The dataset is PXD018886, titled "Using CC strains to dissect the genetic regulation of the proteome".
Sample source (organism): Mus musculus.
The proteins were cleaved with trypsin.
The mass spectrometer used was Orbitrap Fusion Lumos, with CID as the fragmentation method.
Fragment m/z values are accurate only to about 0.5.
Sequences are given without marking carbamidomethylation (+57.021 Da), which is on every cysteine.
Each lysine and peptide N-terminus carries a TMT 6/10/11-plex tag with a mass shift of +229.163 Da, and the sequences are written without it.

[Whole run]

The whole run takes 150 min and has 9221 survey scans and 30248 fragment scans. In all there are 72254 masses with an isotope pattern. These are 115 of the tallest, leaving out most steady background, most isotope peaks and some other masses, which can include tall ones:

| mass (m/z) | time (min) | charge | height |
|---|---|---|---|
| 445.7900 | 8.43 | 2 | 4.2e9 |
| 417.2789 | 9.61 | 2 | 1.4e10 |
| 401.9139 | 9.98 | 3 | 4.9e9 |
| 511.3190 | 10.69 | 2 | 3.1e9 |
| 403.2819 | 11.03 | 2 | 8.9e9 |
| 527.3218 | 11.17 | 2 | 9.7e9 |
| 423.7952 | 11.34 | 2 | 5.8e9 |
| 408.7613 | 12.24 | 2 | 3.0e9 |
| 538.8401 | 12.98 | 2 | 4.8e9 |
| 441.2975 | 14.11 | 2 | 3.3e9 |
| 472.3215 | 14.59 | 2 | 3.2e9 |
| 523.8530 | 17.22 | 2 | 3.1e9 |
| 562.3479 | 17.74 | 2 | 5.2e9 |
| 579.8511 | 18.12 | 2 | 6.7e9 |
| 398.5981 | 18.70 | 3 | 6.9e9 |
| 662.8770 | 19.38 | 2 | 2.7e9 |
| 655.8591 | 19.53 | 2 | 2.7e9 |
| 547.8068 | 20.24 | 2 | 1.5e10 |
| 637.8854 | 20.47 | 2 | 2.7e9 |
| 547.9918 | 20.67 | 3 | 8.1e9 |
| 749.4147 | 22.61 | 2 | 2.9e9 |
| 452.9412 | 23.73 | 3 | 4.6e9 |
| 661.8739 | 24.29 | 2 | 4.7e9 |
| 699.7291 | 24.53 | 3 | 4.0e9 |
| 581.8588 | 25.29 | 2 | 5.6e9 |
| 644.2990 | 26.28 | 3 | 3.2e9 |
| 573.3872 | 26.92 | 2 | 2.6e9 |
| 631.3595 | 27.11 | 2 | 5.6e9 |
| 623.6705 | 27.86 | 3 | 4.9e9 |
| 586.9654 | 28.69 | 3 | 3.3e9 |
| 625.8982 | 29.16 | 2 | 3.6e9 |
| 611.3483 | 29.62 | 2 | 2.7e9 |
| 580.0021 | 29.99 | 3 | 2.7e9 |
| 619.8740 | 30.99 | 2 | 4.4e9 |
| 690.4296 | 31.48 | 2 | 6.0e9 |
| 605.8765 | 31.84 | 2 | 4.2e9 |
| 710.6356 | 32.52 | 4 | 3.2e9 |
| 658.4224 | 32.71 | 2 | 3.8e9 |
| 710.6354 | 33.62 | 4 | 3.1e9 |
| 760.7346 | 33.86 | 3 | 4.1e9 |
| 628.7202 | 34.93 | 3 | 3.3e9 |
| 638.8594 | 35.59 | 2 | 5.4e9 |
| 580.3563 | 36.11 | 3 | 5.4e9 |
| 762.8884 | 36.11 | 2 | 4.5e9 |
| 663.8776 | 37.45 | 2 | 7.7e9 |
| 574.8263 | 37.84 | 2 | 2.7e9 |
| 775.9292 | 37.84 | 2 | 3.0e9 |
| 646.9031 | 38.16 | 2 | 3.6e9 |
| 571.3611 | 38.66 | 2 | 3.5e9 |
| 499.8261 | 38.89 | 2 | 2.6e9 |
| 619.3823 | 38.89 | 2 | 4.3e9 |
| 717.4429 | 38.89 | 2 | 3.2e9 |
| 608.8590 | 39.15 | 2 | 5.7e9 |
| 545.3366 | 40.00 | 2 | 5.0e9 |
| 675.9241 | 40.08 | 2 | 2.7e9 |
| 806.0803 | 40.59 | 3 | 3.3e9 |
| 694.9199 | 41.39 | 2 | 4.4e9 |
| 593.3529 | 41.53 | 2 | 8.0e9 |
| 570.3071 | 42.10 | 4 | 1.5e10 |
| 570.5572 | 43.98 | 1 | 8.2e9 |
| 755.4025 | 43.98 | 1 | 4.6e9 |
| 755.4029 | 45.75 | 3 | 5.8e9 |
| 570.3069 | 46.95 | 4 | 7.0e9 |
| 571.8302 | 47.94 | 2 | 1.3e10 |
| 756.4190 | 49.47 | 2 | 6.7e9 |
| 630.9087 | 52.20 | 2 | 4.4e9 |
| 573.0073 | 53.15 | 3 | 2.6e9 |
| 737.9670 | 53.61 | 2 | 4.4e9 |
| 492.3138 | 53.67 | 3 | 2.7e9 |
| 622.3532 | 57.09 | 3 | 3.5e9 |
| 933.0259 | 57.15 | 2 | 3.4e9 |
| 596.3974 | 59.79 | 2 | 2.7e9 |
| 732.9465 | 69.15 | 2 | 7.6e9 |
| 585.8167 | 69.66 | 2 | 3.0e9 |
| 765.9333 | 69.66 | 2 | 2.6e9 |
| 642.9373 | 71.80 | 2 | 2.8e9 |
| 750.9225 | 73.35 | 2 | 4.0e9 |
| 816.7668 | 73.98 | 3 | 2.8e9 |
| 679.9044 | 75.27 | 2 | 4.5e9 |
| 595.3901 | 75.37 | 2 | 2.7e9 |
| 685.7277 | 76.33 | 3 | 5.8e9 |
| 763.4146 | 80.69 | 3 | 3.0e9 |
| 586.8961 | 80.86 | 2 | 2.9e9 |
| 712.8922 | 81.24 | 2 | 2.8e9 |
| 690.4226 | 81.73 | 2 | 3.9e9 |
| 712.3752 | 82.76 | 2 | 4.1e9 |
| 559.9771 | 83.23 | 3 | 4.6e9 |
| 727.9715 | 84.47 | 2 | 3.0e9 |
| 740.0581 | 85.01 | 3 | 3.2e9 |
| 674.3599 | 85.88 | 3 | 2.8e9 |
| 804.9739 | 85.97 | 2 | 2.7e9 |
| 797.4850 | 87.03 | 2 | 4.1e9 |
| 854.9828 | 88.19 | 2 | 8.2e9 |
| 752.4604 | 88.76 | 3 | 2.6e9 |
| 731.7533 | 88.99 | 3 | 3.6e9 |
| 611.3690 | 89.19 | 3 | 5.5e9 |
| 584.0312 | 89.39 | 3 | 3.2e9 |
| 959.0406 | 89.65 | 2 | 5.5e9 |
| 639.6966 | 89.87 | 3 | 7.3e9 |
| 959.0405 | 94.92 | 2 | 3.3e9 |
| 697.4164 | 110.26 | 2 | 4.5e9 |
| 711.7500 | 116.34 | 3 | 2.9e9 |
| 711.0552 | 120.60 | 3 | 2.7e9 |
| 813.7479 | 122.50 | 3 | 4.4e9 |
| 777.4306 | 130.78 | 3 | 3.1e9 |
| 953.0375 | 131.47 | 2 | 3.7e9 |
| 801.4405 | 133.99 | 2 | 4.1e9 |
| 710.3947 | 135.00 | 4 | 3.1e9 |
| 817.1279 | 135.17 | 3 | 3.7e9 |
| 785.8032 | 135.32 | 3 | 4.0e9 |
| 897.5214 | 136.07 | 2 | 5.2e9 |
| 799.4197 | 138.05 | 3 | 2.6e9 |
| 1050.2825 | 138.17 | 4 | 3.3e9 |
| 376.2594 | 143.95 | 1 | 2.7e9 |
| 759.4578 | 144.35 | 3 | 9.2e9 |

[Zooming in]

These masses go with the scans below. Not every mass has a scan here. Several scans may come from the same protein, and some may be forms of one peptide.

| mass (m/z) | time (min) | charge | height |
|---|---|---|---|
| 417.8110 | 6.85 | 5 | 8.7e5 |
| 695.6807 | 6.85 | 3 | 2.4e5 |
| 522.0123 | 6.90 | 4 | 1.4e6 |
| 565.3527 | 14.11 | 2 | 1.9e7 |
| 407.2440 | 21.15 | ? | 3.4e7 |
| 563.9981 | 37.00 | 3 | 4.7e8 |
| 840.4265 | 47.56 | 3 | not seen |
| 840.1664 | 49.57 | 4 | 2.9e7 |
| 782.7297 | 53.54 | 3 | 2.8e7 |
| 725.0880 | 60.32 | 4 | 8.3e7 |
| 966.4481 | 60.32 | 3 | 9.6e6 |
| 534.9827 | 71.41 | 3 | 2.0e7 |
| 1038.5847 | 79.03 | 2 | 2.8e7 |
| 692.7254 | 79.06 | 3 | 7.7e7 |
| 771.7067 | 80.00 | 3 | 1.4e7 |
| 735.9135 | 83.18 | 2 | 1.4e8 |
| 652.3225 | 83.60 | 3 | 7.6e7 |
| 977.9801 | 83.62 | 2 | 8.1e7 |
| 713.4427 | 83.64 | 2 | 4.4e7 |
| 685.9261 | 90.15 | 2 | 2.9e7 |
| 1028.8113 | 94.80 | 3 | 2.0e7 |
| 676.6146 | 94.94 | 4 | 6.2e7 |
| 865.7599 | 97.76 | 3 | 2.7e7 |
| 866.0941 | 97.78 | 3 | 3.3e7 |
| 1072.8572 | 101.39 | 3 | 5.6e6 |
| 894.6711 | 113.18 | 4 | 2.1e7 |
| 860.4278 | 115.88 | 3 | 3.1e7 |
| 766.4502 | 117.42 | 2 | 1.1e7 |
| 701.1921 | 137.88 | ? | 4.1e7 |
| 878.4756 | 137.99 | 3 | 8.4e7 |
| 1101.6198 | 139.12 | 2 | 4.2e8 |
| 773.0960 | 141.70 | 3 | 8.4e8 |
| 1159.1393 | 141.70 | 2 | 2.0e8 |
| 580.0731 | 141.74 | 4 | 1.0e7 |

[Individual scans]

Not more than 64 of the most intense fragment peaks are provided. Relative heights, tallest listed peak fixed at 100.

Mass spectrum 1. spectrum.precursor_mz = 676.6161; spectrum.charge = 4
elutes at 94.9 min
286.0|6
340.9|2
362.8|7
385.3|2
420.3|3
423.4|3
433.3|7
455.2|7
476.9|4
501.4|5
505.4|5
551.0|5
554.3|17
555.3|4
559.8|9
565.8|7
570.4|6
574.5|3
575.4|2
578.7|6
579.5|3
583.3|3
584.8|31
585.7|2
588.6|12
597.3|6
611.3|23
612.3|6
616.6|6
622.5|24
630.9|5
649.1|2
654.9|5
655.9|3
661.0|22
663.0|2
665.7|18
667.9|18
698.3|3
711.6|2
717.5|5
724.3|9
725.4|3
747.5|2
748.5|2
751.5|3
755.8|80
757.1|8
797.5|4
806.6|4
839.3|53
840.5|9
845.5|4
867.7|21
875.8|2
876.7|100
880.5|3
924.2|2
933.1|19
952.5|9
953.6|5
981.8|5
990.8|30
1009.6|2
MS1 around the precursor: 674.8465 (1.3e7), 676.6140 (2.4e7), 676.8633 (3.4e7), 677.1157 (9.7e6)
Labelled peaks: 433.3 y2 +GK | 570.4 y3 +H | 698.3 y4 +Q | 845.5 y5 +F | 755.8 y11++ | 797.5 y12++ +T(-18.01) | 876.7 y14++ +GT | 584.8 y14+++ | 933.1 y15++ +L | 622.5 y15+++ | 990.8 y16++ +D | 661.0 y16+++ | 455.2 b3 +GPA | 554.3 b4 +V | 611.3 b5 +G | 724.3 b6 +I | 839.3 b7 +D | 952.5 b8 +L | 1009.6 b9 +G | 597.3 b11++ +TT(-18.01) | 555.3 b4 M+1 | 612.3 b5 M+1 | 725.4 b6 M+1 | 840.5 b7 M+1 | 953.6 b8 M+1
What it could be:
#1 GPAVGIDLGTT(-18.01)YSCVGVFQHGK 50%
#2 GPAVGIDLGT(-18.01)TYSCVGVFQHGK 35%
The fragments leave the site open.
From: Heat shock cognate 71 kDa protein (Hspa8, P63017)

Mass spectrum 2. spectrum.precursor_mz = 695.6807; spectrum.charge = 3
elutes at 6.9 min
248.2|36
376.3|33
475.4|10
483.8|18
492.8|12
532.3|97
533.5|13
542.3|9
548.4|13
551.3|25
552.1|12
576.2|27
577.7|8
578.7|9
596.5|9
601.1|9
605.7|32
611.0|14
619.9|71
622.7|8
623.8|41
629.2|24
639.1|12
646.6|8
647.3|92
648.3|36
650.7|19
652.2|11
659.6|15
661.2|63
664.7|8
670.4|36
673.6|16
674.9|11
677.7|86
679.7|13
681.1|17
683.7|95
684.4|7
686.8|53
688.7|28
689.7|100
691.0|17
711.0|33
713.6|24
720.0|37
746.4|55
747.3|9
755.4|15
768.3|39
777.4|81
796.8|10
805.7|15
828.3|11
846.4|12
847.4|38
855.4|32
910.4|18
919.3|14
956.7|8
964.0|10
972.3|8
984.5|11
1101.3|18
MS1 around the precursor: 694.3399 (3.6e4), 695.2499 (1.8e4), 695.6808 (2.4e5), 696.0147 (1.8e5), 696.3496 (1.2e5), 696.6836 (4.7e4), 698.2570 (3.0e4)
Labelled peaks: 376.3 y1 +K | 475.4 y2 +V | 532.3 y3 +G | 647.3 y4 +D | 746.4 y5 +V | 847.4 y6 +T | 984.5 y7 +H | 492.8 y7++ | 601.1 y9++ +SE | 629.2 y10++ +G | 755.4 y12++ +DH | 576.2 b4 | 828.3 b6 +DH | 972.3 b8 +GS | 1101.3 b9 +E | 551.3 b9++ | 619.9 b10++ +H | 670.4 b11++ +T | 720.0 b12++ +V | 777.4 b13++ +D | 805.7 b14++ +G | 855.4 b15++ +V | 548.4 y8-H2O++ | 661.2 b11-H2O++ | 711.0 b12-H2O++ | 768.3 b13-H2O++ | 796.8 b14-H2O++ | 846.4 b15-H2O++ | 542.3 b9-H2O++ or y13+++ | 689.7 prec-H2O+++ | 533.5 y3 M+1 | 648.3 y4 M+1 | 747.3 y5 M+1
What it could be:
#1 GSSDDHGSEHTVDGVK 99%
From: Carbonic anhydrase 3 (Ca3, P16015)

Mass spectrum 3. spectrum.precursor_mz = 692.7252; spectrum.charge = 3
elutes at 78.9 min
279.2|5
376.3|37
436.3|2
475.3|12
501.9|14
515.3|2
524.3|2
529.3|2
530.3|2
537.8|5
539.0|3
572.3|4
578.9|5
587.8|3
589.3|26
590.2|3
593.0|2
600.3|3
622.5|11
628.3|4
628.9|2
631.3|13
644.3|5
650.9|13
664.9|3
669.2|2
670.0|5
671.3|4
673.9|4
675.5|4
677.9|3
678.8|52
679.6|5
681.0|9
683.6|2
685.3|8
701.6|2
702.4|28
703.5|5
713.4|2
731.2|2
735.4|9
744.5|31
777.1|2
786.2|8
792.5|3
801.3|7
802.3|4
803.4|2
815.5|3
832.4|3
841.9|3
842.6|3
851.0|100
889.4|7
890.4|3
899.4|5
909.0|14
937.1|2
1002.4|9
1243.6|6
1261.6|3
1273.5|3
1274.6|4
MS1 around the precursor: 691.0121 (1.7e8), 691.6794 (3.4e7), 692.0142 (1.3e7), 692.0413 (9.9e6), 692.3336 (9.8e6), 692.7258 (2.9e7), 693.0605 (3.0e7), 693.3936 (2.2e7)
Labelled peaks: 376.3 y1 +K | 475.3 y2 +V | 589.3 y3 +N | 702.4 y4 +L | 815.5 y5 +I | 537.8 y8++ +GDS | 515.3 b3 +GEV | 644.3 b4 +E | 832.4 b6 +TS | 889.4 b7 +G | 1002.4 b8 +I | 501.9 b8++ | 530.3 b9++ +G | 587.8 b10++ +D | 1261.6 b11 +S | 631.3 b11++ | 744.5 b13++ +IL | 801.3 b14++ +N | 851.0 b15++ +V | 572.3 y3-NH3 | 1243.6 b11-H2O | 678.8 b12-H2O++ | 735.4 b13-H2O++ | 841.9 b15-H2O++ | 622.5 b11-H2O++ or y10++ | 590.2 y3 M+1 | 703.5 y4 M+1 | 890.4 b7 M+1
What it could be:
#1 GEVETSGIGDSILNVK 99%
From: Zinc finger CCCH domain-containing protein 11A (Zc3h11a, Q6NZF1)

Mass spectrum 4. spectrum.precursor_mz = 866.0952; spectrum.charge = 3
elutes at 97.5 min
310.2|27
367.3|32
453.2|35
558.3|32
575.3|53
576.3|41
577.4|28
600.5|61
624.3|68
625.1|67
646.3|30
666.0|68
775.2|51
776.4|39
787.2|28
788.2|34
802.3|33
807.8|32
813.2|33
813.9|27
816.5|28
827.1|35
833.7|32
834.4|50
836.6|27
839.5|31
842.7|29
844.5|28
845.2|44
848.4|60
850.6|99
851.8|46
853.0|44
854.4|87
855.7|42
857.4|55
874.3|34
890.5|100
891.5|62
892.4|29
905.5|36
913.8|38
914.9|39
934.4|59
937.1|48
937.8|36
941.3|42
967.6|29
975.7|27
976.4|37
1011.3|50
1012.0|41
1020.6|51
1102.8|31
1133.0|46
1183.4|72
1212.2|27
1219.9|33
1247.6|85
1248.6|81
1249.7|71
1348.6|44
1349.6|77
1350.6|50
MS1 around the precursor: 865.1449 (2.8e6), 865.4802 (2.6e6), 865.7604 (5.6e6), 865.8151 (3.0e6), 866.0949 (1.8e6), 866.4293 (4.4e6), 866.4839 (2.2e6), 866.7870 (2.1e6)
Labelled peaks: 575.3 y5 | 646.3 y6 +A | 874.3 y8 +DI | 1247.6 y11 +PYL | 624.3 y11++ | 890.5 b6 | 1348.6 b10 | 975.7 b15++ | 1011.3 b16++ +A | 844.5 y15-H2O++ | 891.5 b6 M+1 | 1248.6 y11 M+1
What it could be:
#1 AEM(+15.99)VVDPETMPYLDIANQTGR selected as M+1 85%
From: NEDD8 ultimate buster 1 (Nub1, P54729)

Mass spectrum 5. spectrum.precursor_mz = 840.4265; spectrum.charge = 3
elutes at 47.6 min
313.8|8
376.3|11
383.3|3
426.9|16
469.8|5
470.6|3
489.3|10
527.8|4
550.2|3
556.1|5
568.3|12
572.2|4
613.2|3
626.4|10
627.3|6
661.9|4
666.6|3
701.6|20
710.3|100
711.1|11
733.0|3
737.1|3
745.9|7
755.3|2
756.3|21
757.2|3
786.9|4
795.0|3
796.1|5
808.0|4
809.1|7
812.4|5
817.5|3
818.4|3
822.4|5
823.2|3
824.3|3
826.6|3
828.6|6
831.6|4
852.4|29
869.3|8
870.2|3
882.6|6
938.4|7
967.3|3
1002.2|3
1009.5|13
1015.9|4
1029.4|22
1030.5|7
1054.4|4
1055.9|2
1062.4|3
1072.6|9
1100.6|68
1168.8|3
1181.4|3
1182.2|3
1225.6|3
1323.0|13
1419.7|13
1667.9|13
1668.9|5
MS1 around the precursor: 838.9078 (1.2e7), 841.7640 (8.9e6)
Labelled peaks: 376.3 y1 +K | 489.3 y2 +L | 626.4 y3 +H | 313.8 y3++ | 755.3 y4 +E | 852.4 y5 +P | 426.9 y5++ | 527.8 y7++ +SD | 1225.6 y9 +GN | 661.9 y10++ +P | 1419.7 y11 +P | 710.3 y11++ | 745.9 y12++ +A | 882.6 y14++ +LC | 556.1 b2 +YY | 756.3 b4 +AE | 869.3 b5 +L | 1029.4 b6 +C | 1100.6 b7 +A | 1667.9 b13 | 1015.9 b16++ +PEH | 1072.6 b17++ +L | 701.6 y11-H2O++ | 757.2 b4 M+1 | 870.2 b5 M+1 | 1030.5 b6 M+1 | 1668.9 b13 M+1
What it could be:
#1 YYAELCAPPGNSDPEHLK 99%
From: Phosphopentomutase (Pgm2, Q7TSV4)

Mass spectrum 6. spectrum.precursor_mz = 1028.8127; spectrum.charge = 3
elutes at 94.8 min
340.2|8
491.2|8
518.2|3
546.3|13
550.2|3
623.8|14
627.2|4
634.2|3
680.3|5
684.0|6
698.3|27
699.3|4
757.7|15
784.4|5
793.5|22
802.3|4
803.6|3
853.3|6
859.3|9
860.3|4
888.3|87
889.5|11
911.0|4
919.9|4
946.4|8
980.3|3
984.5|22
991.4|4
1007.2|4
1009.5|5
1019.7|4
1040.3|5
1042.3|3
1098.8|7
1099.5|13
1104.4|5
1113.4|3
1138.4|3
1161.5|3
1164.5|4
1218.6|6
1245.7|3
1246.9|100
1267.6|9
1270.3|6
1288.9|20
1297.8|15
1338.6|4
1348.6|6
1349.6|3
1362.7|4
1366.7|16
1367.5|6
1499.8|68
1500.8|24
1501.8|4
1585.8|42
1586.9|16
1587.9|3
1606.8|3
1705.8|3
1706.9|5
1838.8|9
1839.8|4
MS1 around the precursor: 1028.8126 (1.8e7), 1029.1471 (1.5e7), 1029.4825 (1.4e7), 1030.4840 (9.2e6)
Labelled peaks: 491.2 y4 | 802.3 y7 +PTI | 859.3 y8 +G | 946.4 y9 +S | 1104.4 y11 +AS | 1161.5 y12 +G | 1218.6 y13 +G | 1499.8 y16 +PPS | 1838.8 y21 | 546.3 b4 | 888.3 b8 | 1042.3 b10 +PG | 1099.5 b11 +G | 1246.9 b12 +F | 623.8 b12++ | 1585.8 b17 | 793.5 b17++ | 1113.4 b25++ | 1297.8 b29++ | 340.2 b2-H2O | 1288.9 b29-H2O++ | 757.7 b16++ or b7 | 860.3 y8 M+1 | 889.5 b8 M+1 | 1500.8 y16 M+1 | 1586.9 b17 M+1 | 1839.8 y21 M+1
What it could be:
#1 AGGMPGGMPGGFPGGGAPPSGGASSGPTIEEVD 90%
From: Heat shock cognate 71 kDa protein (Hspa8, P63017)

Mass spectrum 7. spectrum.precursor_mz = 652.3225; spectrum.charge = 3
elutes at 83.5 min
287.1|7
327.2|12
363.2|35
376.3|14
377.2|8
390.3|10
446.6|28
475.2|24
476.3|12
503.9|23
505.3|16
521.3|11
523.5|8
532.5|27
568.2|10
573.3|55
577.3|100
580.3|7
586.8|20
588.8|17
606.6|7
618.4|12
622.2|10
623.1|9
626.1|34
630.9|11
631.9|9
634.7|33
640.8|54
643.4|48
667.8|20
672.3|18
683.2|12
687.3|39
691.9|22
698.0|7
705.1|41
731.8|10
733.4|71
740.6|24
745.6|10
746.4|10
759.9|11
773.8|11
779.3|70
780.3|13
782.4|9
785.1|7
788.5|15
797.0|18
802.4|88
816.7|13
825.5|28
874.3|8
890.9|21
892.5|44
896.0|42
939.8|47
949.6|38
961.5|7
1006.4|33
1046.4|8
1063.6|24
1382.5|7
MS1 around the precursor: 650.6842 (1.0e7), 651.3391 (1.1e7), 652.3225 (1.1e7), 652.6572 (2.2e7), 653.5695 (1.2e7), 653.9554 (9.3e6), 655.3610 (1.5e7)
Labelled peaks: 363.2 y3 +GMR | 573.3 y5 +PL | 287.1 y5++ | 687.3 y6 +N | 802.4 y7 +D | 949.6 y8 +F | 475.2 y8++ | 1063.6 y9 +N | 532.5 y9++ | 588.8 y10++ +L | 521.3 b2 +YQ | 779.3 b4 +EE | 390.3 b4++ | 892.5 b5 +L | 1006.4 b6 +N | 577.3 b7++ +F | 634.7 b8++ +D | 1382.5 b9 +N | 691.9 b9++ | 740.6 b10++ +P | 797.0 b11++ +L | 825.5 b12++ +G | 890.9 b13++ +M | 523.5 y9-H2O++ | 568.2 b7-H2O++ | 626.1 b8-H2O++ | 622.2 a3 | 780.3 b4 M+1
What it could be:
#1 YQEELNFDNPLGMR 99%
From: Ubiquitin carboxyl-terminal hydrolase 15 (Usp15, Q8R5H1)

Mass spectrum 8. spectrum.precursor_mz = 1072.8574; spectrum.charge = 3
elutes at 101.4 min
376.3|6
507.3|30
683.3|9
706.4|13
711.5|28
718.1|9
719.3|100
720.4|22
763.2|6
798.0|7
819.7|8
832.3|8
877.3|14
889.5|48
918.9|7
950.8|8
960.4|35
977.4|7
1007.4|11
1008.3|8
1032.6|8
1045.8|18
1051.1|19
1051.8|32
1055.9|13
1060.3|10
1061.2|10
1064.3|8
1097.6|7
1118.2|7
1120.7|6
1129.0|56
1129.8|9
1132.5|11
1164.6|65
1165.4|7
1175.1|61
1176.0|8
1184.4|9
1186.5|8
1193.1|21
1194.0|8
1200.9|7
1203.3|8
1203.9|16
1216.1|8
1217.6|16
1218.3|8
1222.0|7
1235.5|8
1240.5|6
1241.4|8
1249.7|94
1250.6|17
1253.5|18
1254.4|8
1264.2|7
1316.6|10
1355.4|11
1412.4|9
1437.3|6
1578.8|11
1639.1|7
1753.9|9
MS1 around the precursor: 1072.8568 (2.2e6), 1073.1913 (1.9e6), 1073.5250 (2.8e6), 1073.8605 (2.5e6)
Labelled peaks: 376.3 y1 +K | 507.3 y2 +M | 719.3 y4 +PD | 832.3 y5 +L | 889.5 y6 +G | 960.4 y7 +A | 1316.6 y10 +LNE | 1578.8 y12 +DM(+15.99) | 1253.5 y20++ | 711.5 b5 | 706.4 b11++ | 763.2 b12++ +N | 1753.9 b14 +LD | 877.3 b14++ | 950.8 b15++ +M(+15.99) | 1007.4 b16++ +L | 1129.0 b18++ +NE | 1164.6 b19++ +A | 1193.1 b20++ +G | 1249.7 b21++ +L | 1355.4 b23++ +PD | 1186.5 y9-NH3 | 1240.5 b21-H2O++ | 1412.4 b24-H2O++ | 683.3 a5 | 1055.9 b17-H2O++ or b17-NH3++ | 1184.4 b20-NH3++ or b20-H2O++ | 720.4 y4 M+1
What it could be:
#1 DGTAHPAMCLQNLDM(+15.99)LNEAGLPDMK 99%
From: Acylcarnitine hydrolase (Ces2c, Q91WG0)

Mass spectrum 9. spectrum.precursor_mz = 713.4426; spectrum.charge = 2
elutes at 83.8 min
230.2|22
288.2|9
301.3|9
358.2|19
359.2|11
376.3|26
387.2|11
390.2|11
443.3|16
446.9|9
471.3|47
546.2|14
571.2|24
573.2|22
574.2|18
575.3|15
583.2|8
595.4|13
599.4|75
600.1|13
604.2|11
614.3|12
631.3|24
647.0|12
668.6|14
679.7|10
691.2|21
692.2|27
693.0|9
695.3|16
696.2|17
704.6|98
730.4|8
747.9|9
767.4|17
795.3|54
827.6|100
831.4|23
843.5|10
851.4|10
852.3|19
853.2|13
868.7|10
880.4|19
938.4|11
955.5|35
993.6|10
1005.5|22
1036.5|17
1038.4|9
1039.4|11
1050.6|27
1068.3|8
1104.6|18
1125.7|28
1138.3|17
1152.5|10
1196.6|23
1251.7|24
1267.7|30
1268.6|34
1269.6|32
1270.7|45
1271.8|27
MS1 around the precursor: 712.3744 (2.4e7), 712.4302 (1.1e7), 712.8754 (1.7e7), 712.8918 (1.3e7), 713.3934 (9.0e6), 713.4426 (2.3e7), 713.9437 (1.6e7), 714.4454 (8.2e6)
Labelled peaks: 631.3 y5 | 730.4 y6 +V | 827.6 y7 +P | 955.5 y8 +Q | 1125.7 y10 +GL | 301.3 b1 +A | 358.2 b2 +G | 471.3 b3 +L | 599.4 b4 +Q | 696.2 b5 +P | 795.3 b6 +V | 1005.5 b8 +PI | 1104.6 b9 +V | 1251.7 b10 +F | 443.3 a3 | 571.2 a4 | 704.6 prec-H2O++
What it could be:
#1 AGLQPVPIVFR 99%
From: Pyruvate dehydrogenase E1 component subunit beta, mitochondrial (Pdhb, Q9D051)

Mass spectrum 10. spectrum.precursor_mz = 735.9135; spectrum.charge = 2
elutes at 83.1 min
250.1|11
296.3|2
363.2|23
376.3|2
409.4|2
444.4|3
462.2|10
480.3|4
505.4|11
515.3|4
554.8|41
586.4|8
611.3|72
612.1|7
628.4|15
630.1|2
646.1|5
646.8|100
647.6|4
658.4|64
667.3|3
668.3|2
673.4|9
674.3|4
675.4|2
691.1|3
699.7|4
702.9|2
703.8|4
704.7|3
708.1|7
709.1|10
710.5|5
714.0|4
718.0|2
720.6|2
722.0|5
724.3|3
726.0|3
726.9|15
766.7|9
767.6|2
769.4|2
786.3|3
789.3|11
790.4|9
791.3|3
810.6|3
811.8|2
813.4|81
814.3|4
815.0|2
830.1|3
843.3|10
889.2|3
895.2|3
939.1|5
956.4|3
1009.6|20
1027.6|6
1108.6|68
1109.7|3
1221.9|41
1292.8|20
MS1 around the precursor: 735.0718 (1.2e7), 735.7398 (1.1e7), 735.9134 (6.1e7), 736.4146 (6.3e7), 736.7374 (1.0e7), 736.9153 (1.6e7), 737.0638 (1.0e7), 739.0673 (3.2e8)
Labelled peaks: 250.1 y2 +AC | 363.2 y3 +L | 462.2 y4 +V | 658.4 y6 +PV | 843.3 y8 +GQ | 956.4 y9 +L | 1027.6 y10 +A | 444.4 b2 +DV | 515.3 b3 +A | 628.4 b4 +L | 813.4 b6 +GQ | 1009.6 b8 +PV | 1108.6 b9 +V | 1221.9 b10 +L | 1292.8 b11 +A | 769.4 y7-NH3 | 726.9 prec-H2O++ | 814.3 b6 M+1 | 1109.7 b9 M+1
What it could be:
#1 DVALGQPVVLAC 99%
From: Probable gluconokinase (Idnk, Q8R0J8)

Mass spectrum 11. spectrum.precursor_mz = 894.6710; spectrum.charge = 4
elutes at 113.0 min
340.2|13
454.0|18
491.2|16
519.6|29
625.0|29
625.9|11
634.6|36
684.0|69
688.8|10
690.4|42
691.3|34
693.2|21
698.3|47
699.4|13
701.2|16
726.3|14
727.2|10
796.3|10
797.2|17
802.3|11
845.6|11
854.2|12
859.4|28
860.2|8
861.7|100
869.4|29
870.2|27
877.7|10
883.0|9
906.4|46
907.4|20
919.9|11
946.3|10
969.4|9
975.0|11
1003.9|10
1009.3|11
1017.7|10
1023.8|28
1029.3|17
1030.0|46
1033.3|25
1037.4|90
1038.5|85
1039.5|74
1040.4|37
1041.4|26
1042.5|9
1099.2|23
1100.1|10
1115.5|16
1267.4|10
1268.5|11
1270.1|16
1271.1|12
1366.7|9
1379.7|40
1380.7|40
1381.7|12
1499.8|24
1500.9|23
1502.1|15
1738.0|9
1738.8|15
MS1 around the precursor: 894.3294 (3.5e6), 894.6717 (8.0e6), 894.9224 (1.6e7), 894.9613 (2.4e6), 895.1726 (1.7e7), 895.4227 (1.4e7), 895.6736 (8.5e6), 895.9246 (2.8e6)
Against scan 6, the neutral mass is about 491.24 Da heavier. Shared peaks include scan 6's y4, y7, y8, y9 and y16. Moved by the same mass: scan 6's b4 to 1037.4 (b8 here), b8 to 1379.7 (b12 here).
Labelled peaks: 491.2 y4 | 802.3 y7 +PTI | 859.4 y8 +G | 946.3 y9 +S | 1033.3 y10 +S | 1499.8 y16 | 634.6 b3 +LYQ | 906.4 b7 | 1037.4 b8 +M | 625.0 b11++ +PGG | 1379.7 b12 +M | 690.4 b12++ | 975.0 b19++ | 1003.9 b20++ +G | 1030.0 b21-H2O++ | 860.2 y8 M+1 | 907.4 b7 M+1 | 1380.7 b12 M+1 | 1500.9 y16 M+1
What it could be:
#1 LYQSAGGMPGGMPGGFPGGGAPPSGGASSGPTIEEVD 90%
From: Heat shock cognate 71 kDa protein (Hspa8, P63017)

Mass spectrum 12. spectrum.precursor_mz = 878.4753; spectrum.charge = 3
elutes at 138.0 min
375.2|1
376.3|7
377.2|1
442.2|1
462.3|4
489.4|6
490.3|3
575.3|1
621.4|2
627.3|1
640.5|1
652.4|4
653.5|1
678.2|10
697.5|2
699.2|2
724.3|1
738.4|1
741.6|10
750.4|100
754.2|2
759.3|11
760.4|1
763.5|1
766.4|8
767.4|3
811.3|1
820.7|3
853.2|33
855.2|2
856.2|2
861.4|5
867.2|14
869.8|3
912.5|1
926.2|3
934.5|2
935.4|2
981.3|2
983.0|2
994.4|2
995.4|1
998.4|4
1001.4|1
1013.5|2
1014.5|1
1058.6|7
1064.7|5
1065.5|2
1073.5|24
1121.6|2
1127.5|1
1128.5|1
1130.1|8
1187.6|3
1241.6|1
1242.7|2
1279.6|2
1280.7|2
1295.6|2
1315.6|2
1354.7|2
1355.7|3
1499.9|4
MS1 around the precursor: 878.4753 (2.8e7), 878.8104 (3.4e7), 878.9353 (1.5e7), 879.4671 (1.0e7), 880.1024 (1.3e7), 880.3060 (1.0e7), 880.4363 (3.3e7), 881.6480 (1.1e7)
Labelled peaks: 376.3 y1 +K | 489.4 y2 +I | 652.4 y3 +Y | 766.4 y4 +N | 1279.6 y9 | 1354.7 b9 | 678.2 b9++ | 1073.5 b16++ | 462.3 a2 | 377.2 y1 M+1 | 653.5 y3 M+1 | 767.4 y4 M+1 | 1280.7 y9 M+1
What it could be:
#1 LFTFQFNNLGNNDINYIK 90%
From: Ubiquitin carboxyl-terminal hydrolase 15 (Usp15, Q8R5H1)

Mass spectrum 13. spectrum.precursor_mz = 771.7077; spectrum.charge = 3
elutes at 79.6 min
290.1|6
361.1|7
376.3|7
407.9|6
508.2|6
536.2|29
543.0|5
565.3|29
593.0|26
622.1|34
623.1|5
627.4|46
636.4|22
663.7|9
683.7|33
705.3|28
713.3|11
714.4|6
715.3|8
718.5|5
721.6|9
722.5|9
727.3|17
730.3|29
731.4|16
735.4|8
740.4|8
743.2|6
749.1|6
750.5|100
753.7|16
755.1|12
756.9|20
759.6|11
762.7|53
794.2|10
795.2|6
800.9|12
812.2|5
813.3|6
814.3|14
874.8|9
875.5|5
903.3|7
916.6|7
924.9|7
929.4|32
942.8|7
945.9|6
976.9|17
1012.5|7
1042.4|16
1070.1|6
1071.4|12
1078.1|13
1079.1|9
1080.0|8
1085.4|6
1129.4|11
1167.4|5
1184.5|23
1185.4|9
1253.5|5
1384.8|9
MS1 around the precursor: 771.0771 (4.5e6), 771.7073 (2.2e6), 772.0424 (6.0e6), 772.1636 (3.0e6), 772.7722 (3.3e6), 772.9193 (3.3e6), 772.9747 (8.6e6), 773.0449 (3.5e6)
Labelled peaks: 290.1 y2 +DR | 361.1 y3 +A | 508.2 y4 +M(+15.99) | 622.1 y6 +GG | 929.4 y8 +CF | 1042.4 y9 +L | 1129.4 y10 +S | 750.5 y13++ +QEL | 715.3 b5 | 814.3 b6 +V | 1071.4 b8 +QE | 536.2 b8++ | 1184.5 b9 +L | 593.0 b9++ | 636.4 b10++ +S | 874.8 b14++ | 903.3 b15++ +G | 976.9 b16++ +M(+15.99) | 1012.5 b17++ +A | 1070.1 b18++ +D | 1253.5 b10-H2O | 627.4 b10-H2O++ | 683.7 b11-H2O++ | 565.3 y10++ or y5 | 623.1 y6 M+1 | 1185.4 b9 M+1
What it could be:
#1 PGTTEVQELSLCFGGM(+15.99)ADR 99%
From: Xanthine dehydrogenase/oxidase (Xdh, Q00519)

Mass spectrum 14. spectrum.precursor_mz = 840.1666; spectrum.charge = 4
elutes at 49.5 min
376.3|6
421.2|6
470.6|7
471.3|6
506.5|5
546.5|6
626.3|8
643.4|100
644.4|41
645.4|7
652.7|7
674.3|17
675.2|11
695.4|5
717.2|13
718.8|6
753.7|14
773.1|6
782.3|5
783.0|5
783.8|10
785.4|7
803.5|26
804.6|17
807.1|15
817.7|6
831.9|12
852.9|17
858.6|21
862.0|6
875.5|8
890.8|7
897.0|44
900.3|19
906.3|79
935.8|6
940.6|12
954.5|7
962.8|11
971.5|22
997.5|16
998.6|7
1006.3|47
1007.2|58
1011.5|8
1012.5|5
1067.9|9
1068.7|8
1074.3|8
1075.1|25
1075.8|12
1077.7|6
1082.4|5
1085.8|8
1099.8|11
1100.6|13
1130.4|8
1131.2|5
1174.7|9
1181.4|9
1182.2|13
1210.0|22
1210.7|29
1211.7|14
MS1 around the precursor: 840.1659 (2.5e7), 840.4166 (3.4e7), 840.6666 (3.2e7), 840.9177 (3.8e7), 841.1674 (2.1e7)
Labelled peaks: 376.3 y1 +K | 546.5 y3 +GL | 643.4 y4 +P | 803.5 y5 +C | 997.5 y7 +GH | 1006.3 y15++ | 626.3 b5 | 1011.5 b10 | 1210.7 b12 +AQ | 862.0 b16++ | 1099.8 b20++ | 1181.4 b21++ +Y | 785.4 y5-H2O | 695.4 b6-H2O | 940.6 y6 or b9 | 1210.0 y19++ or b22++ | 644.4 y4 M+1 | 804.6 y5 M+1 | 998.6 y7 M+1 | 1012.5 b10 M+1 | 1211.7 b12 M+1
What it could be:
#1 GPNGASAGVAAQHSQCFAAWYGHCPGLK 99%
From: Pyruvate dehydrogenase E1 component subunit beta, mitochondrial (Pdhb, Q9D051)

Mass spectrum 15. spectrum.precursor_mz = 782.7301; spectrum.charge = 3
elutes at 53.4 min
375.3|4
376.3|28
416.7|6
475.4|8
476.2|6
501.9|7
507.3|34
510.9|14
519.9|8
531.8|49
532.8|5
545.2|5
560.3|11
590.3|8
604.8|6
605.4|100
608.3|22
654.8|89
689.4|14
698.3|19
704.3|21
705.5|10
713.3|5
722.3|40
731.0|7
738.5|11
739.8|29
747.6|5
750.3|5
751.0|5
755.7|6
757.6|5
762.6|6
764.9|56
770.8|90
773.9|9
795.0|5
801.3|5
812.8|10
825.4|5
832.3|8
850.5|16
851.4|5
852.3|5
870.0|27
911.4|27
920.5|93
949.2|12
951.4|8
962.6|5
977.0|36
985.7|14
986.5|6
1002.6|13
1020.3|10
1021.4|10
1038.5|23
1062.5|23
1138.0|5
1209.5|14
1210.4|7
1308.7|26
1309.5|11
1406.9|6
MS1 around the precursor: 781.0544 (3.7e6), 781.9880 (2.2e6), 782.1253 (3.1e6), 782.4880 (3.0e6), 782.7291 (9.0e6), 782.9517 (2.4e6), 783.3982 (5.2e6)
Labelled peaks: 376.3 y1 +K | 507.3 y2 +M | 608.3 y3 +T | 722.3 y4 +N | 850.5 y5 +Q | 951.4 y6 +T | 1038.5 y7 +S | 519.9 y7++ | 475.4 b7++ | 1062.5 b8 +L | 531.8 b8++ | 1209.5 b9 +F | 605.4 b9++ | 1308.7 b10 +V | 654.8 b10++ | 698.3 b11++ +S | 812.8 b13++ +TQ | 870.0 b14++ +N | 920.5 b15++ +T | 590.3 y3-H2O | 704.3 y4-H2O | 560.3 y8-H2O++ | 689.4 b11-H2O++ | 739.8 b12-H2O++ | 911.4 b15-H2O++ | 977.0 b16-H2O++ | 705.5 y4-H2O M+1 | 851.4 y5 M+1 | 1210.4 b9 M+1 | 1309.5 b10 M+1
What it could be:
#1 GEAGEM(+15.99)ELFVSTQNTMK 99%
From: Xanthine dehydrogenase/oxidase (Xdh, Q00519)

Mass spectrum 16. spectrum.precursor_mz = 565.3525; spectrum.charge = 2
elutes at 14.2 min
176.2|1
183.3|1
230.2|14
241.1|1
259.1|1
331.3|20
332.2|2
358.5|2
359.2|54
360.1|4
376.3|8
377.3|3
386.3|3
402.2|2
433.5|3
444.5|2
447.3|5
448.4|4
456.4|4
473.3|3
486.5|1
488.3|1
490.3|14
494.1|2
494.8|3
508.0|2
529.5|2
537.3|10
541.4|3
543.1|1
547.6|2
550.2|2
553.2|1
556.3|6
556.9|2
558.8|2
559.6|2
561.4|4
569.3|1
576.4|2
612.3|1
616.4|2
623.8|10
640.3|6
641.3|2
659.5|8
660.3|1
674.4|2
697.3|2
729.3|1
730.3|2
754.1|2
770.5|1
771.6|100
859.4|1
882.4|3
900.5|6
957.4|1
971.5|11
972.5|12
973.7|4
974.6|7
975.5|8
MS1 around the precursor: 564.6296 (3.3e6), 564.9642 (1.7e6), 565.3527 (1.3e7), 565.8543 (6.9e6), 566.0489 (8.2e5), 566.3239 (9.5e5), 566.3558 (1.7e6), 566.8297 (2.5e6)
Labelled peaks: 376.3 y1 +K | 433.5 y2 +G | 490.3 y3 +G | 561.4 y4 +A | 771.6 y6 +PL | 386.3 y6++ | 359.2 b1 +E | 456.4 b2 +P | 640.3 b4 +LA | 473.3 y3-NH3 | 331.3 a1 | 541.4 a3 | 360.1 b1 M+1 | 377.3 y1 M+1 | 641.3 b4 M+1
What it could be:
#1 EPLAGGK 99%
From: Probable gluconokinase (Idnk, Q8R0J8)

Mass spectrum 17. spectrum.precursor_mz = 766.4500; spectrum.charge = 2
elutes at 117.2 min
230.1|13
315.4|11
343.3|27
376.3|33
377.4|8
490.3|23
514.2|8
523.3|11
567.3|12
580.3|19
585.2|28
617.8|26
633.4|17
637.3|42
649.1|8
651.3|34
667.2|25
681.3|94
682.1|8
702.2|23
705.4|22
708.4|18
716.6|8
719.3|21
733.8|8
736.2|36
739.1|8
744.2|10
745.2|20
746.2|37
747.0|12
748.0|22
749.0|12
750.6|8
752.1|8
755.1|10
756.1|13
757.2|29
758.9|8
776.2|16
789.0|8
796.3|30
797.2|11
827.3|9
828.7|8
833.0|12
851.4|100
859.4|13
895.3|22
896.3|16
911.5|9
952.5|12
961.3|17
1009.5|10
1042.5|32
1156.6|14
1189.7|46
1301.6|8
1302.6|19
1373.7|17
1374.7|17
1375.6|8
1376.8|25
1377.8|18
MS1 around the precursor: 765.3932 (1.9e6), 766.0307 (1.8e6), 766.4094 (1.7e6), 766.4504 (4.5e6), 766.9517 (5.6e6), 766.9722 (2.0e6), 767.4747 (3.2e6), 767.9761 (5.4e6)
Labelled peaks: 376.3 y1 +K | 523.3 y2 +F | 580.3 y3 +G | 681.3 y4 +T | 796.3 y5 +D | 895.3 y6 +V | 1042.5 y7 +F | 1189.7 y8 +F | 343.3 b1 +L | 490.3 b2 +F | 637.3 b3 +F | 736.2 b4 +V | 851.4 b5 +D | 952.5 b6 +T | 1009.5 b7 +G | 1156.6 b8 +F | 315.4 a1 | 757.2 prec-H2O++ | 377.4 y1 M+1 | 682.1 y4 M+1 | 797.2 y5 M+1 | 896.3 y6 M+1
What it could be:
#1 LFFVDTGFK 99%
From: Ribosome biogenesis protein NOP53 (Nop53, Q8BK35)

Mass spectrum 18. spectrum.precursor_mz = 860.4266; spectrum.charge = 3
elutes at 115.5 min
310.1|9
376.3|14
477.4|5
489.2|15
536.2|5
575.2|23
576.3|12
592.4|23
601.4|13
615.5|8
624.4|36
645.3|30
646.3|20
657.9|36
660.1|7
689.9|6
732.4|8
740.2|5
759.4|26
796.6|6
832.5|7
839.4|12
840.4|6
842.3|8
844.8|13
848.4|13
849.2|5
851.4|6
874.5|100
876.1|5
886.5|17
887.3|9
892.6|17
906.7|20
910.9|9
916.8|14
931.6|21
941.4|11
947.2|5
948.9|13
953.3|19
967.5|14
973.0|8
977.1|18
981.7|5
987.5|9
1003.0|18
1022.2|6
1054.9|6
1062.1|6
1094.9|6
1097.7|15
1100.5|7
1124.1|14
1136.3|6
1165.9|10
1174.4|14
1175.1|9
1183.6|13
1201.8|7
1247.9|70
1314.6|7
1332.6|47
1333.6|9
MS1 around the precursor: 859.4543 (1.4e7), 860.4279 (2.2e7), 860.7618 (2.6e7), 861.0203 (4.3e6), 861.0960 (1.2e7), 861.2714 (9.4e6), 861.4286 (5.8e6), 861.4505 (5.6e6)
Labelled peaks: 575.2 y5 | 646.3 y6 +A | 987.5 y9 +LDI | 624.4 y11++ +PY | 689.9 y12++ +M | 1100.5 b8 | 1201.8 b9 +T | 1332.6 b10 +M | 967.5 b15++ | 1003.0 b16++ +A | 1124.1 b18++ +NQ | 1174.4 b19++ +T | 615.5 y11-H2O++ | 1183.6 b9-H2O | 1314.6 b10-H2O | 657.9 b10-H2O++ | 759.4 y7 or b5 | 874.5 y8 or b6 | 910.9 y16++ or b14++ | 1333.6 b10 M+1
What it could be:
#1 AEMVVDPETMPYLDIANQTGR 99%
From: NEDD8 ultimate buster 1 (Nub1, P54729)

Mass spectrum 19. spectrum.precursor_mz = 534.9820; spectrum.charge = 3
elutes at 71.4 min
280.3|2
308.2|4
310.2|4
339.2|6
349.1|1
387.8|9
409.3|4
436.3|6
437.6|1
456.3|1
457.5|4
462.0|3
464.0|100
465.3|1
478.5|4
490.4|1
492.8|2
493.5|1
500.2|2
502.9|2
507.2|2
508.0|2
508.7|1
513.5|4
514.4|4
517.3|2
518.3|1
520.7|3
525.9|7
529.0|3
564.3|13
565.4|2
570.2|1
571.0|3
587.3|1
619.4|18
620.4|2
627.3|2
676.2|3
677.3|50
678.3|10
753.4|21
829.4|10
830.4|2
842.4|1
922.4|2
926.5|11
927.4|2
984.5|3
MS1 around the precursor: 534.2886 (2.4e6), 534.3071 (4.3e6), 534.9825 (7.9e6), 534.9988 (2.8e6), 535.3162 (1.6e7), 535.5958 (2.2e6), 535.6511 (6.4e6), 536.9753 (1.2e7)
Labelled peaks: 409.3 y3 +PHR | 619.4 y5 +PL | 310.2 y5++ | 829.4 y7 +PL | 926.5 y8 +P | 464.0 y8++ | 520.7 y9++ +L | 564.3 b3 +GNY | 677.3 b4 +L | 387.8 b5++ +P | 436.3 b6++ +P | 984.5 b7 +L | 492.8 b7++ | 565.4 b3 M+1 | 620.4 y5 M+1 | 678.3 b4 M+1 | 830.4 y7 M+1 | 927.4 y8 M+1
What it could be:
#1 GNYLPPLPLPHR 90%
From: Large ribosomal subunit protein bL17m (Mrpl17, Q9D8P4)

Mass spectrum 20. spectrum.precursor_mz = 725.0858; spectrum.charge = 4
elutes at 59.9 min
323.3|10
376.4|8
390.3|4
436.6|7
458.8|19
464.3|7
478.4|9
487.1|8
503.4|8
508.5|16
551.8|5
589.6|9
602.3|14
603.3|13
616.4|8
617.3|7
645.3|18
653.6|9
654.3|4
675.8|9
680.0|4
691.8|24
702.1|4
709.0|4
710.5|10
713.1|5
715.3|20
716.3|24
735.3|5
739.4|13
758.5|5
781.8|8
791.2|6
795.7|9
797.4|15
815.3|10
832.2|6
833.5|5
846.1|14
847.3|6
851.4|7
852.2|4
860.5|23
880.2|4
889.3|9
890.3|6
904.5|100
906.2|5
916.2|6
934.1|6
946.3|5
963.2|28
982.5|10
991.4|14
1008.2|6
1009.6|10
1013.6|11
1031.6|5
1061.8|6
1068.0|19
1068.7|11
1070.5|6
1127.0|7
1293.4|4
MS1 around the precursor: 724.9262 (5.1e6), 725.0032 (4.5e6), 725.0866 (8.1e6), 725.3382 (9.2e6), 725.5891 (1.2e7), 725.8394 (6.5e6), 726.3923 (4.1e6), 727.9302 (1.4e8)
Labelled peaks: 508.5 y4 | 645.3 y5 +H | 323.3 y5++ | 758.5 y6 +I | 815.3 y7 +G | 458.8 y8++ +T | 1031.6 y9 +D | 889.3 y16++ | 963.2 y17++ +F | 1013.6 y18++ +T | 735.3 b5 | 487.1 b7++ +HT | 860.5 b14++ | 934.1 b15++ +F | 991.4 b16++ +D | 1070.5 b18++ +TG | 1127.0 b19++ +I | 982.5 b16-H2O++ | 589.6 b9++ or y10++ | 739.4 b12++ or y13++ | 797.4 y7-H2O or b20+++
What it could be:
#1 AGGCCHTFGENGLEFDTGIHYIGR 99%
From: All-trans-retinol 13,14-reductase (Retsat, Q64FW2)

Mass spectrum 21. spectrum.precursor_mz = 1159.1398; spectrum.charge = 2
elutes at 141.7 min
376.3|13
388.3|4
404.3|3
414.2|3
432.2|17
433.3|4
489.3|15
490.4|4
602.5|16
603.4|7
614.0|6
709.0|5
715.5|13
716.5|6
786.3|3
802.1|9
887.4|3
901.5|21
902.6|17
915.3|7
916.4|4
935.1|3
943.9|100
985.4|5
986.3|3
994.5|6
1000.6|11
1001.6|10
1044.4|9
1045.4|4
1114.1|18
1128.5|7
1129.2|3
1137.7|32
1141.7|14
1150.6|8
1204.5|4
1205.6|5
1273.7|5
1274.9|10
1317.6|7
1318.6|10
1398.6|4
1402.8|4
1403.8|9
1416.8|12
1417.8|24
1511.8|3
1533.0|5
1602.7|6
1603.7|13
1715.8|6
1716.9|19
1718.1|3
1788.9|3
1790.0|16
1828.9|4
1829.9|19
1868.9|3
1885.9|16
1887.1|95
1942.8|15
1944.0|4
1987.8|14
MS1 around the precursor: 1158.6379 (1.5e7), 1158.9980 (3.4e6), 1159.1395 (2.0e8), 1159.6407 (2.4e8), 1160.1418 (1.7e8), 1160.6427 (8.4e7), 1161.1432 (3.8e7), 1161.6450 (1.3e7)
Labelled peaks: 376.3 y1 +K | 489.3 y2 +L | 602.5 y3 +L | 715.5 y4 +L | 901.5 y5 +W | 1000.6 y6 +V | 1273.7 y8 +CI | 1402.8 y9 +E | 1788.9 y12 +PCE | 1885.9 y13 +P | 943.9 y13++ | 432.2 b2 +TT | 786.3 b5 +PPC | 915.3 b6 +E | 1044.4 b7 +E | 1204.5 b8 +C | 1317.6 b9 +I | 1416.8 b10 +V | 1602.7 b11 +W | 1715.8 b12 +L | 1828.9 b13 +L | 1868.9 y13-NH3 | 414.2 b2-H2O | 1398.6 b10-H2O | 404.3 a2 | 887.4 a6 | 433.3 b2 M+1 | 490.4 y2 M+1 | 603.4 y3 M+1 | 716.5 y4 M+1 | 916.4 b6 M+1 | 1045.4 b7 M+1
What it could be:
#1 TTPPCEECIVWLLLK 99%
From: Carbonic anhydrase 3 (Ca3, P16015)

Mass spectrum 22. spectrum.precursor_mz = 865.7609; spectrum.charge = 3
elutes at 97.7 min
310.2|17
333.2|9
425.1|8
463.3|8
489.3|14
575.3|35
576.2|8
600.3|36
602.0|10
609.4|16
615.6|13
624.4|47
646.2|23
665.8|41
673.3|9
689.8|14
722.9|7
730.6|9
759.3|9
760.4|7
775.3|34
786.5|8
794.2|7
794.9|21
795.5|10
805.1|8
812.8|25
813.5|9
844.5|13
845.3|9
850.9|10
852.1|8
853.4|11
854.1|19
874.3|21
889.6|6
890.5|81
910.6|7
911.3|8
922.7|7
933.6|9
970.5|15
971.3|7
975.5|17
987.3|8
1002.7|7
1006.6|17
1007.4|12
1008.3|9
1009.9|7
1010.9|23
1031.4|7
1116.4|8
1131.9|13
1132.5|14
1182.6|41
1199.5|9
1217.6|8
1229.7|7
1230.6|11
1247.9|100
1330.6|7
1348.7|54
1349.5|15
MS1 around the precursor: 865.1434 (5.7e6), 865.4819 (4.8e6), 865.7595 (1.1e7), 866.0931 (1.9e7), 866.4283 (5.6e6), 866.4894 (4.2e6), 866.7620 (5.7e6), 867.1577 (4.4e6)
Against scan 18, the neutral mass is about 16.00 Da heavier. Recurring here: scan 18's y5, y6, y11++ and y12++. Moved by the same mass, divided by the ion's charge: scan 18's b8 to 1116.4, b9 to 1217.6, b10 to 1348.7, b15++ to 975.5, b16++ to 1010.9.
Labelled peaks: 333.2 y3 +TGR | 575.3 y5 +NQ | 646.2 y6 +A | 759.3 y7 +I | 874.3 y8 +D | 1247.9 y11 +PYL | 624.4 y11++ | 689.8 y12++ +M | 853.4 y15++ +PET | 911.3 y16++ +D | 1009.9 y18++ +VV | 775.3 b5 | 890.5 b6 +D | 1116.4 b8 +PE | 1217.6 b9 +T | 1348.7 b10 +M | 975.5 b15++ | 1010.9 b16++ +A | 1182.6 b19++ +NQT | 1229.7 y11-H2O | 1230.6 y11-NH3 | 844.5 y15-H2O++ | 1199.5 b9-H2O | 1330.6 b10-H2O | 665.8 b10-H2O++ | 970.5 y9-NH3 or b7-NH3 | 987.3 b7 or y9 | 1132.5 b18++ or y10-H2O | 576.2 y5 M+1 | 1349.5 b10 M+1
What it could be:
#1 AEM(+15.99)VVDPETMPYLDIANQTGR 99%
From: NEDD8 ultimate buster 1 (Nub1, P54729)

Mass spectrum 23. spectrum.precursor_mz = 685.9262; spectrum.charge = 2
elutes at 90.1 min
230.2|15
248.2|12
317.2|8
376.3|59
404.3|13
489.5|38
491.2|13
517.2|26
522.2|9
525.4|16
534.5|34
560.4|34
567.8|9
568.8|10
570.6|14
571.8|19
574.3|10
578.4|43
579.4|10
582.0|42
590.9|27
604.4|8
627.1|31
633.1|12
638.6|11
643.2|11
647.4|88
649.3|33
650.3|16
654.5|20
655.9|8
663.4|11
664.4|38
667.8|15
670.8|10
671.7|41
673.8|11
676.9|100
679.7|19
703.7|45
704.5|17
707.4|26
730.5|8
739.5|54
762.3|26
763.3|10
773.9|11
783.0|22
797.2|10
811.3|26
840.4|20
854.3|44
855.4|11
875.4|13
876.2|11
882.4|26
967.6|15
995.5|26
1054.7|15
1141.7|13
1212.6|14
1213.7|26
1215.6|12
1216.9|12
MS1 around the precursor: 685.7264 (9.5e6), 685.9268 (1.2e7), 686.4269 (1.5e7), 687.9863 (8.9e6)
Labelled peaks: 376.3 y1 +K | 489.5 y2 +I | 560.4 y3 +A | 707.4 y4 +F | 854.3 y5 +F | 967.6 y6 +I | 1054.7 y7 +S | 317.2 b1 +S | 404.3 b2 +S | 517.2 b3 +I | 664.4 b4 +F | 811.3 b5 +F | 882.4 b6 +A | 995.5 b7 +I | 676.9 prec-H2O++ | 855.4 y5 M+1
What it could be:
#1 SSIFFAIK 99%
From: Xanthine dehydrogenase/oxidase (Xdh, Q00519)

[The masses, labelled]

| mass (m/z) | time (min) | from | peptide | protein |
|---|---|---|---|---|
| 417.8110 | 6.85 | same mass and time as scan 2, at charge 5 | GSSDDHGSEHTVDGVK | Ca3 |
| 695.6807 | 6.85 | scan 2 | GSSDDHGSEHTVDGVK | Ca3 |
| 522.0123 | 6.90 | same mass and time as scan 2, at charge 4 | GSSDDHGSEHTVDGVK | Ca3 |
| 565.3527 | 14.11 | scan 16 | EPLAGGK | Idnk |
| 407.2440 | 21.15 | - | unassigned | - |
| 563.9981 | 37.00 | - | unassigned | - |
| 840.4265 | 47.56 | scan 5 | YYAELCAPPGNSDPEHLK | Pgm2 |
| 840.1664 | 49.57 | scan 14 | GPNGASAGVAAQHSQCFAAWYGHCPGLK | Pdhb |
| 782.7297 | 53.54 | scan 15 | GEAGEM(+15.99)ELFVSTQNTMK | Xdh |
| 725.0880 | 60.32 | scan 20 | AGGCCHTFGENGLEFDTGIHYIGR | Retsat |
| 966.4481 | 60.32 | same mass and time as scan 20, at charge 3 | AGGCCHTFGENGLEFDTGIHYIGR | Retsat |
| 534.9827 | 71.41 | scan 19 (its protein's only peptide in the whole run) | GNYLPPLPLPHR | Mrpl17 (rests on one peptide) |
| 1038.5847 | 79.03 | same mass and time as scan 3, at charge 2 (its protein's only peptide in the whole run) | GEVETSGIGDSILNVK | Zc3h11a (rests on one peptide) |
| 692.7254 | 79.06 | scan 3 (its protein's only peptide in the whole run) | GEVETSGIGDSILNVK | Zc3h11a (rests on one peptide) |
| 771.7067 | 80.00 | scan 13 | PGTTEVQELSLCFGGM(+15.99)ADR | Xdh |
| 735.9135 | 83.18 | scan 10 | DVALGQPVVLAC | Idnk |
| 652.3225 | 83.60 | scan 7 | YQEELNFDNPLGMR | Usp15 |
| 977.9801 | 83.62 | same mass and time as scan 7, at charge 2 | YQEELNFDNPLGMR | Usp15 |
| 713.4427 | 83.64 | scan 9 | AGLQPVPIVFR | Pdhb |
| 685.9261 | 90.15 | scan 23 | SSIFFAIK | Xdh |
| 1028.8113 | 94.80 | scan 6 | AGGMPGGMPGGFPGGGAPPSGGASSGPTIEEVD | Hspa8 |
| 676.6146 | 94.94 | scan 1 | GPAVGIDLGTT(-18.01)YSCVGVFQHGK (site uncertain) | Hspa8 |
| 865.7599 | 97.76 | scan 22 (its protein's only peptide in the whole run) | AEM(+15.99)VVDPETMPYLDIANQTGR | Nub1 (rests on one peptide) |
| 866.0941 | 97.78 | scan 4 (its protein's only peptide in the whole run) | AEM(+15.99)VVDPETMPYLDIANQTGR selected as M+1 | Nub1 (rests on one peptide) |
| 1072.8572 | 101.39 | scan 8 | DGTAHPAMCLQNLDM(+15.99)LNEAGLPDMK | Ces2c |
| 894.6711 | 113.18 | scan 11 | LYQSAGGMPGGMPGGFPGGGAPPSGGASSGPTIEEVD | Hspa8 |
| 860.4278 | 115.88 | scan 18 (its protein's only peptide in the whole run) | AEMVVDPETMPYLDIANQTGR | Nub1 (rests on one peptide) |
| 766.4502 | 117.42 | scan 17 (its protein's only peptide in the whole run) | LFFVDTGFK | Nop53 (rests on one peptide) |
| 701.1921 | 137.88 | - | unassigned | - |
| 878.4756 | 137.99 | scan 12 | LFTFQFNNLGNNDINYIK | Usp15 |
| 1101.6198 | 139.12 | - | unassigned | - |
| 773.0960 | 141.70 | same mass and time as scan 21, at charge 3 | TTPPCEECIVWLLLK | Ca3 |
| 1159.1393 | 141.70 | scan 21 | TTPPCEECIVWLLLK | Ca3 |
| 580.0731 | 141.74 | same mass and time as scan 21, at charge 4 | TTPPCEECIVWLLLK | Ca3 |

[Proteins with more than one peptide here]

- Scans 1, 6 and 11: 3 peptides of Heat shock cognate 71 kDa protein (Hspa8, P63017). These scans cover residues 4-25 and 610-646 of its 646 residues.
- Scans 2 and 21: 2 peptides of Carbonic anhydrase 3 (Ca3, P16015). These scans cover residues 98-113 and 198-212 of its 260 residues.
- Scans 7 and 12: 2 peptides of Ubiquitin carboxyl-terminal hydrolase 15 (Usp15, Q8R5H1). These scans cover residues 322-335 and 711-728 of its 981 residues.
- Scans 9 and 14: 2 peptides of Pyruvate dehydrogenase E1 component subunit beta, mitochondrial (Pdhb, Q9D051). These scans cover residues 135-173 of its 359 residues.
- Scans 10 and 16: 2 peptides of Probable gluconokinase (Idnk, Q8R0J8). These scans cover residues 72-83 and 111-117 of its 184 residues.
- Scans 13, 15 and 23: 3 peptides of Xanthine dehydrogenase/oxidase (Xdh, Q00519). These scans cover residues 446-464, 758-774 and 1271-1278 of its 1335 residues.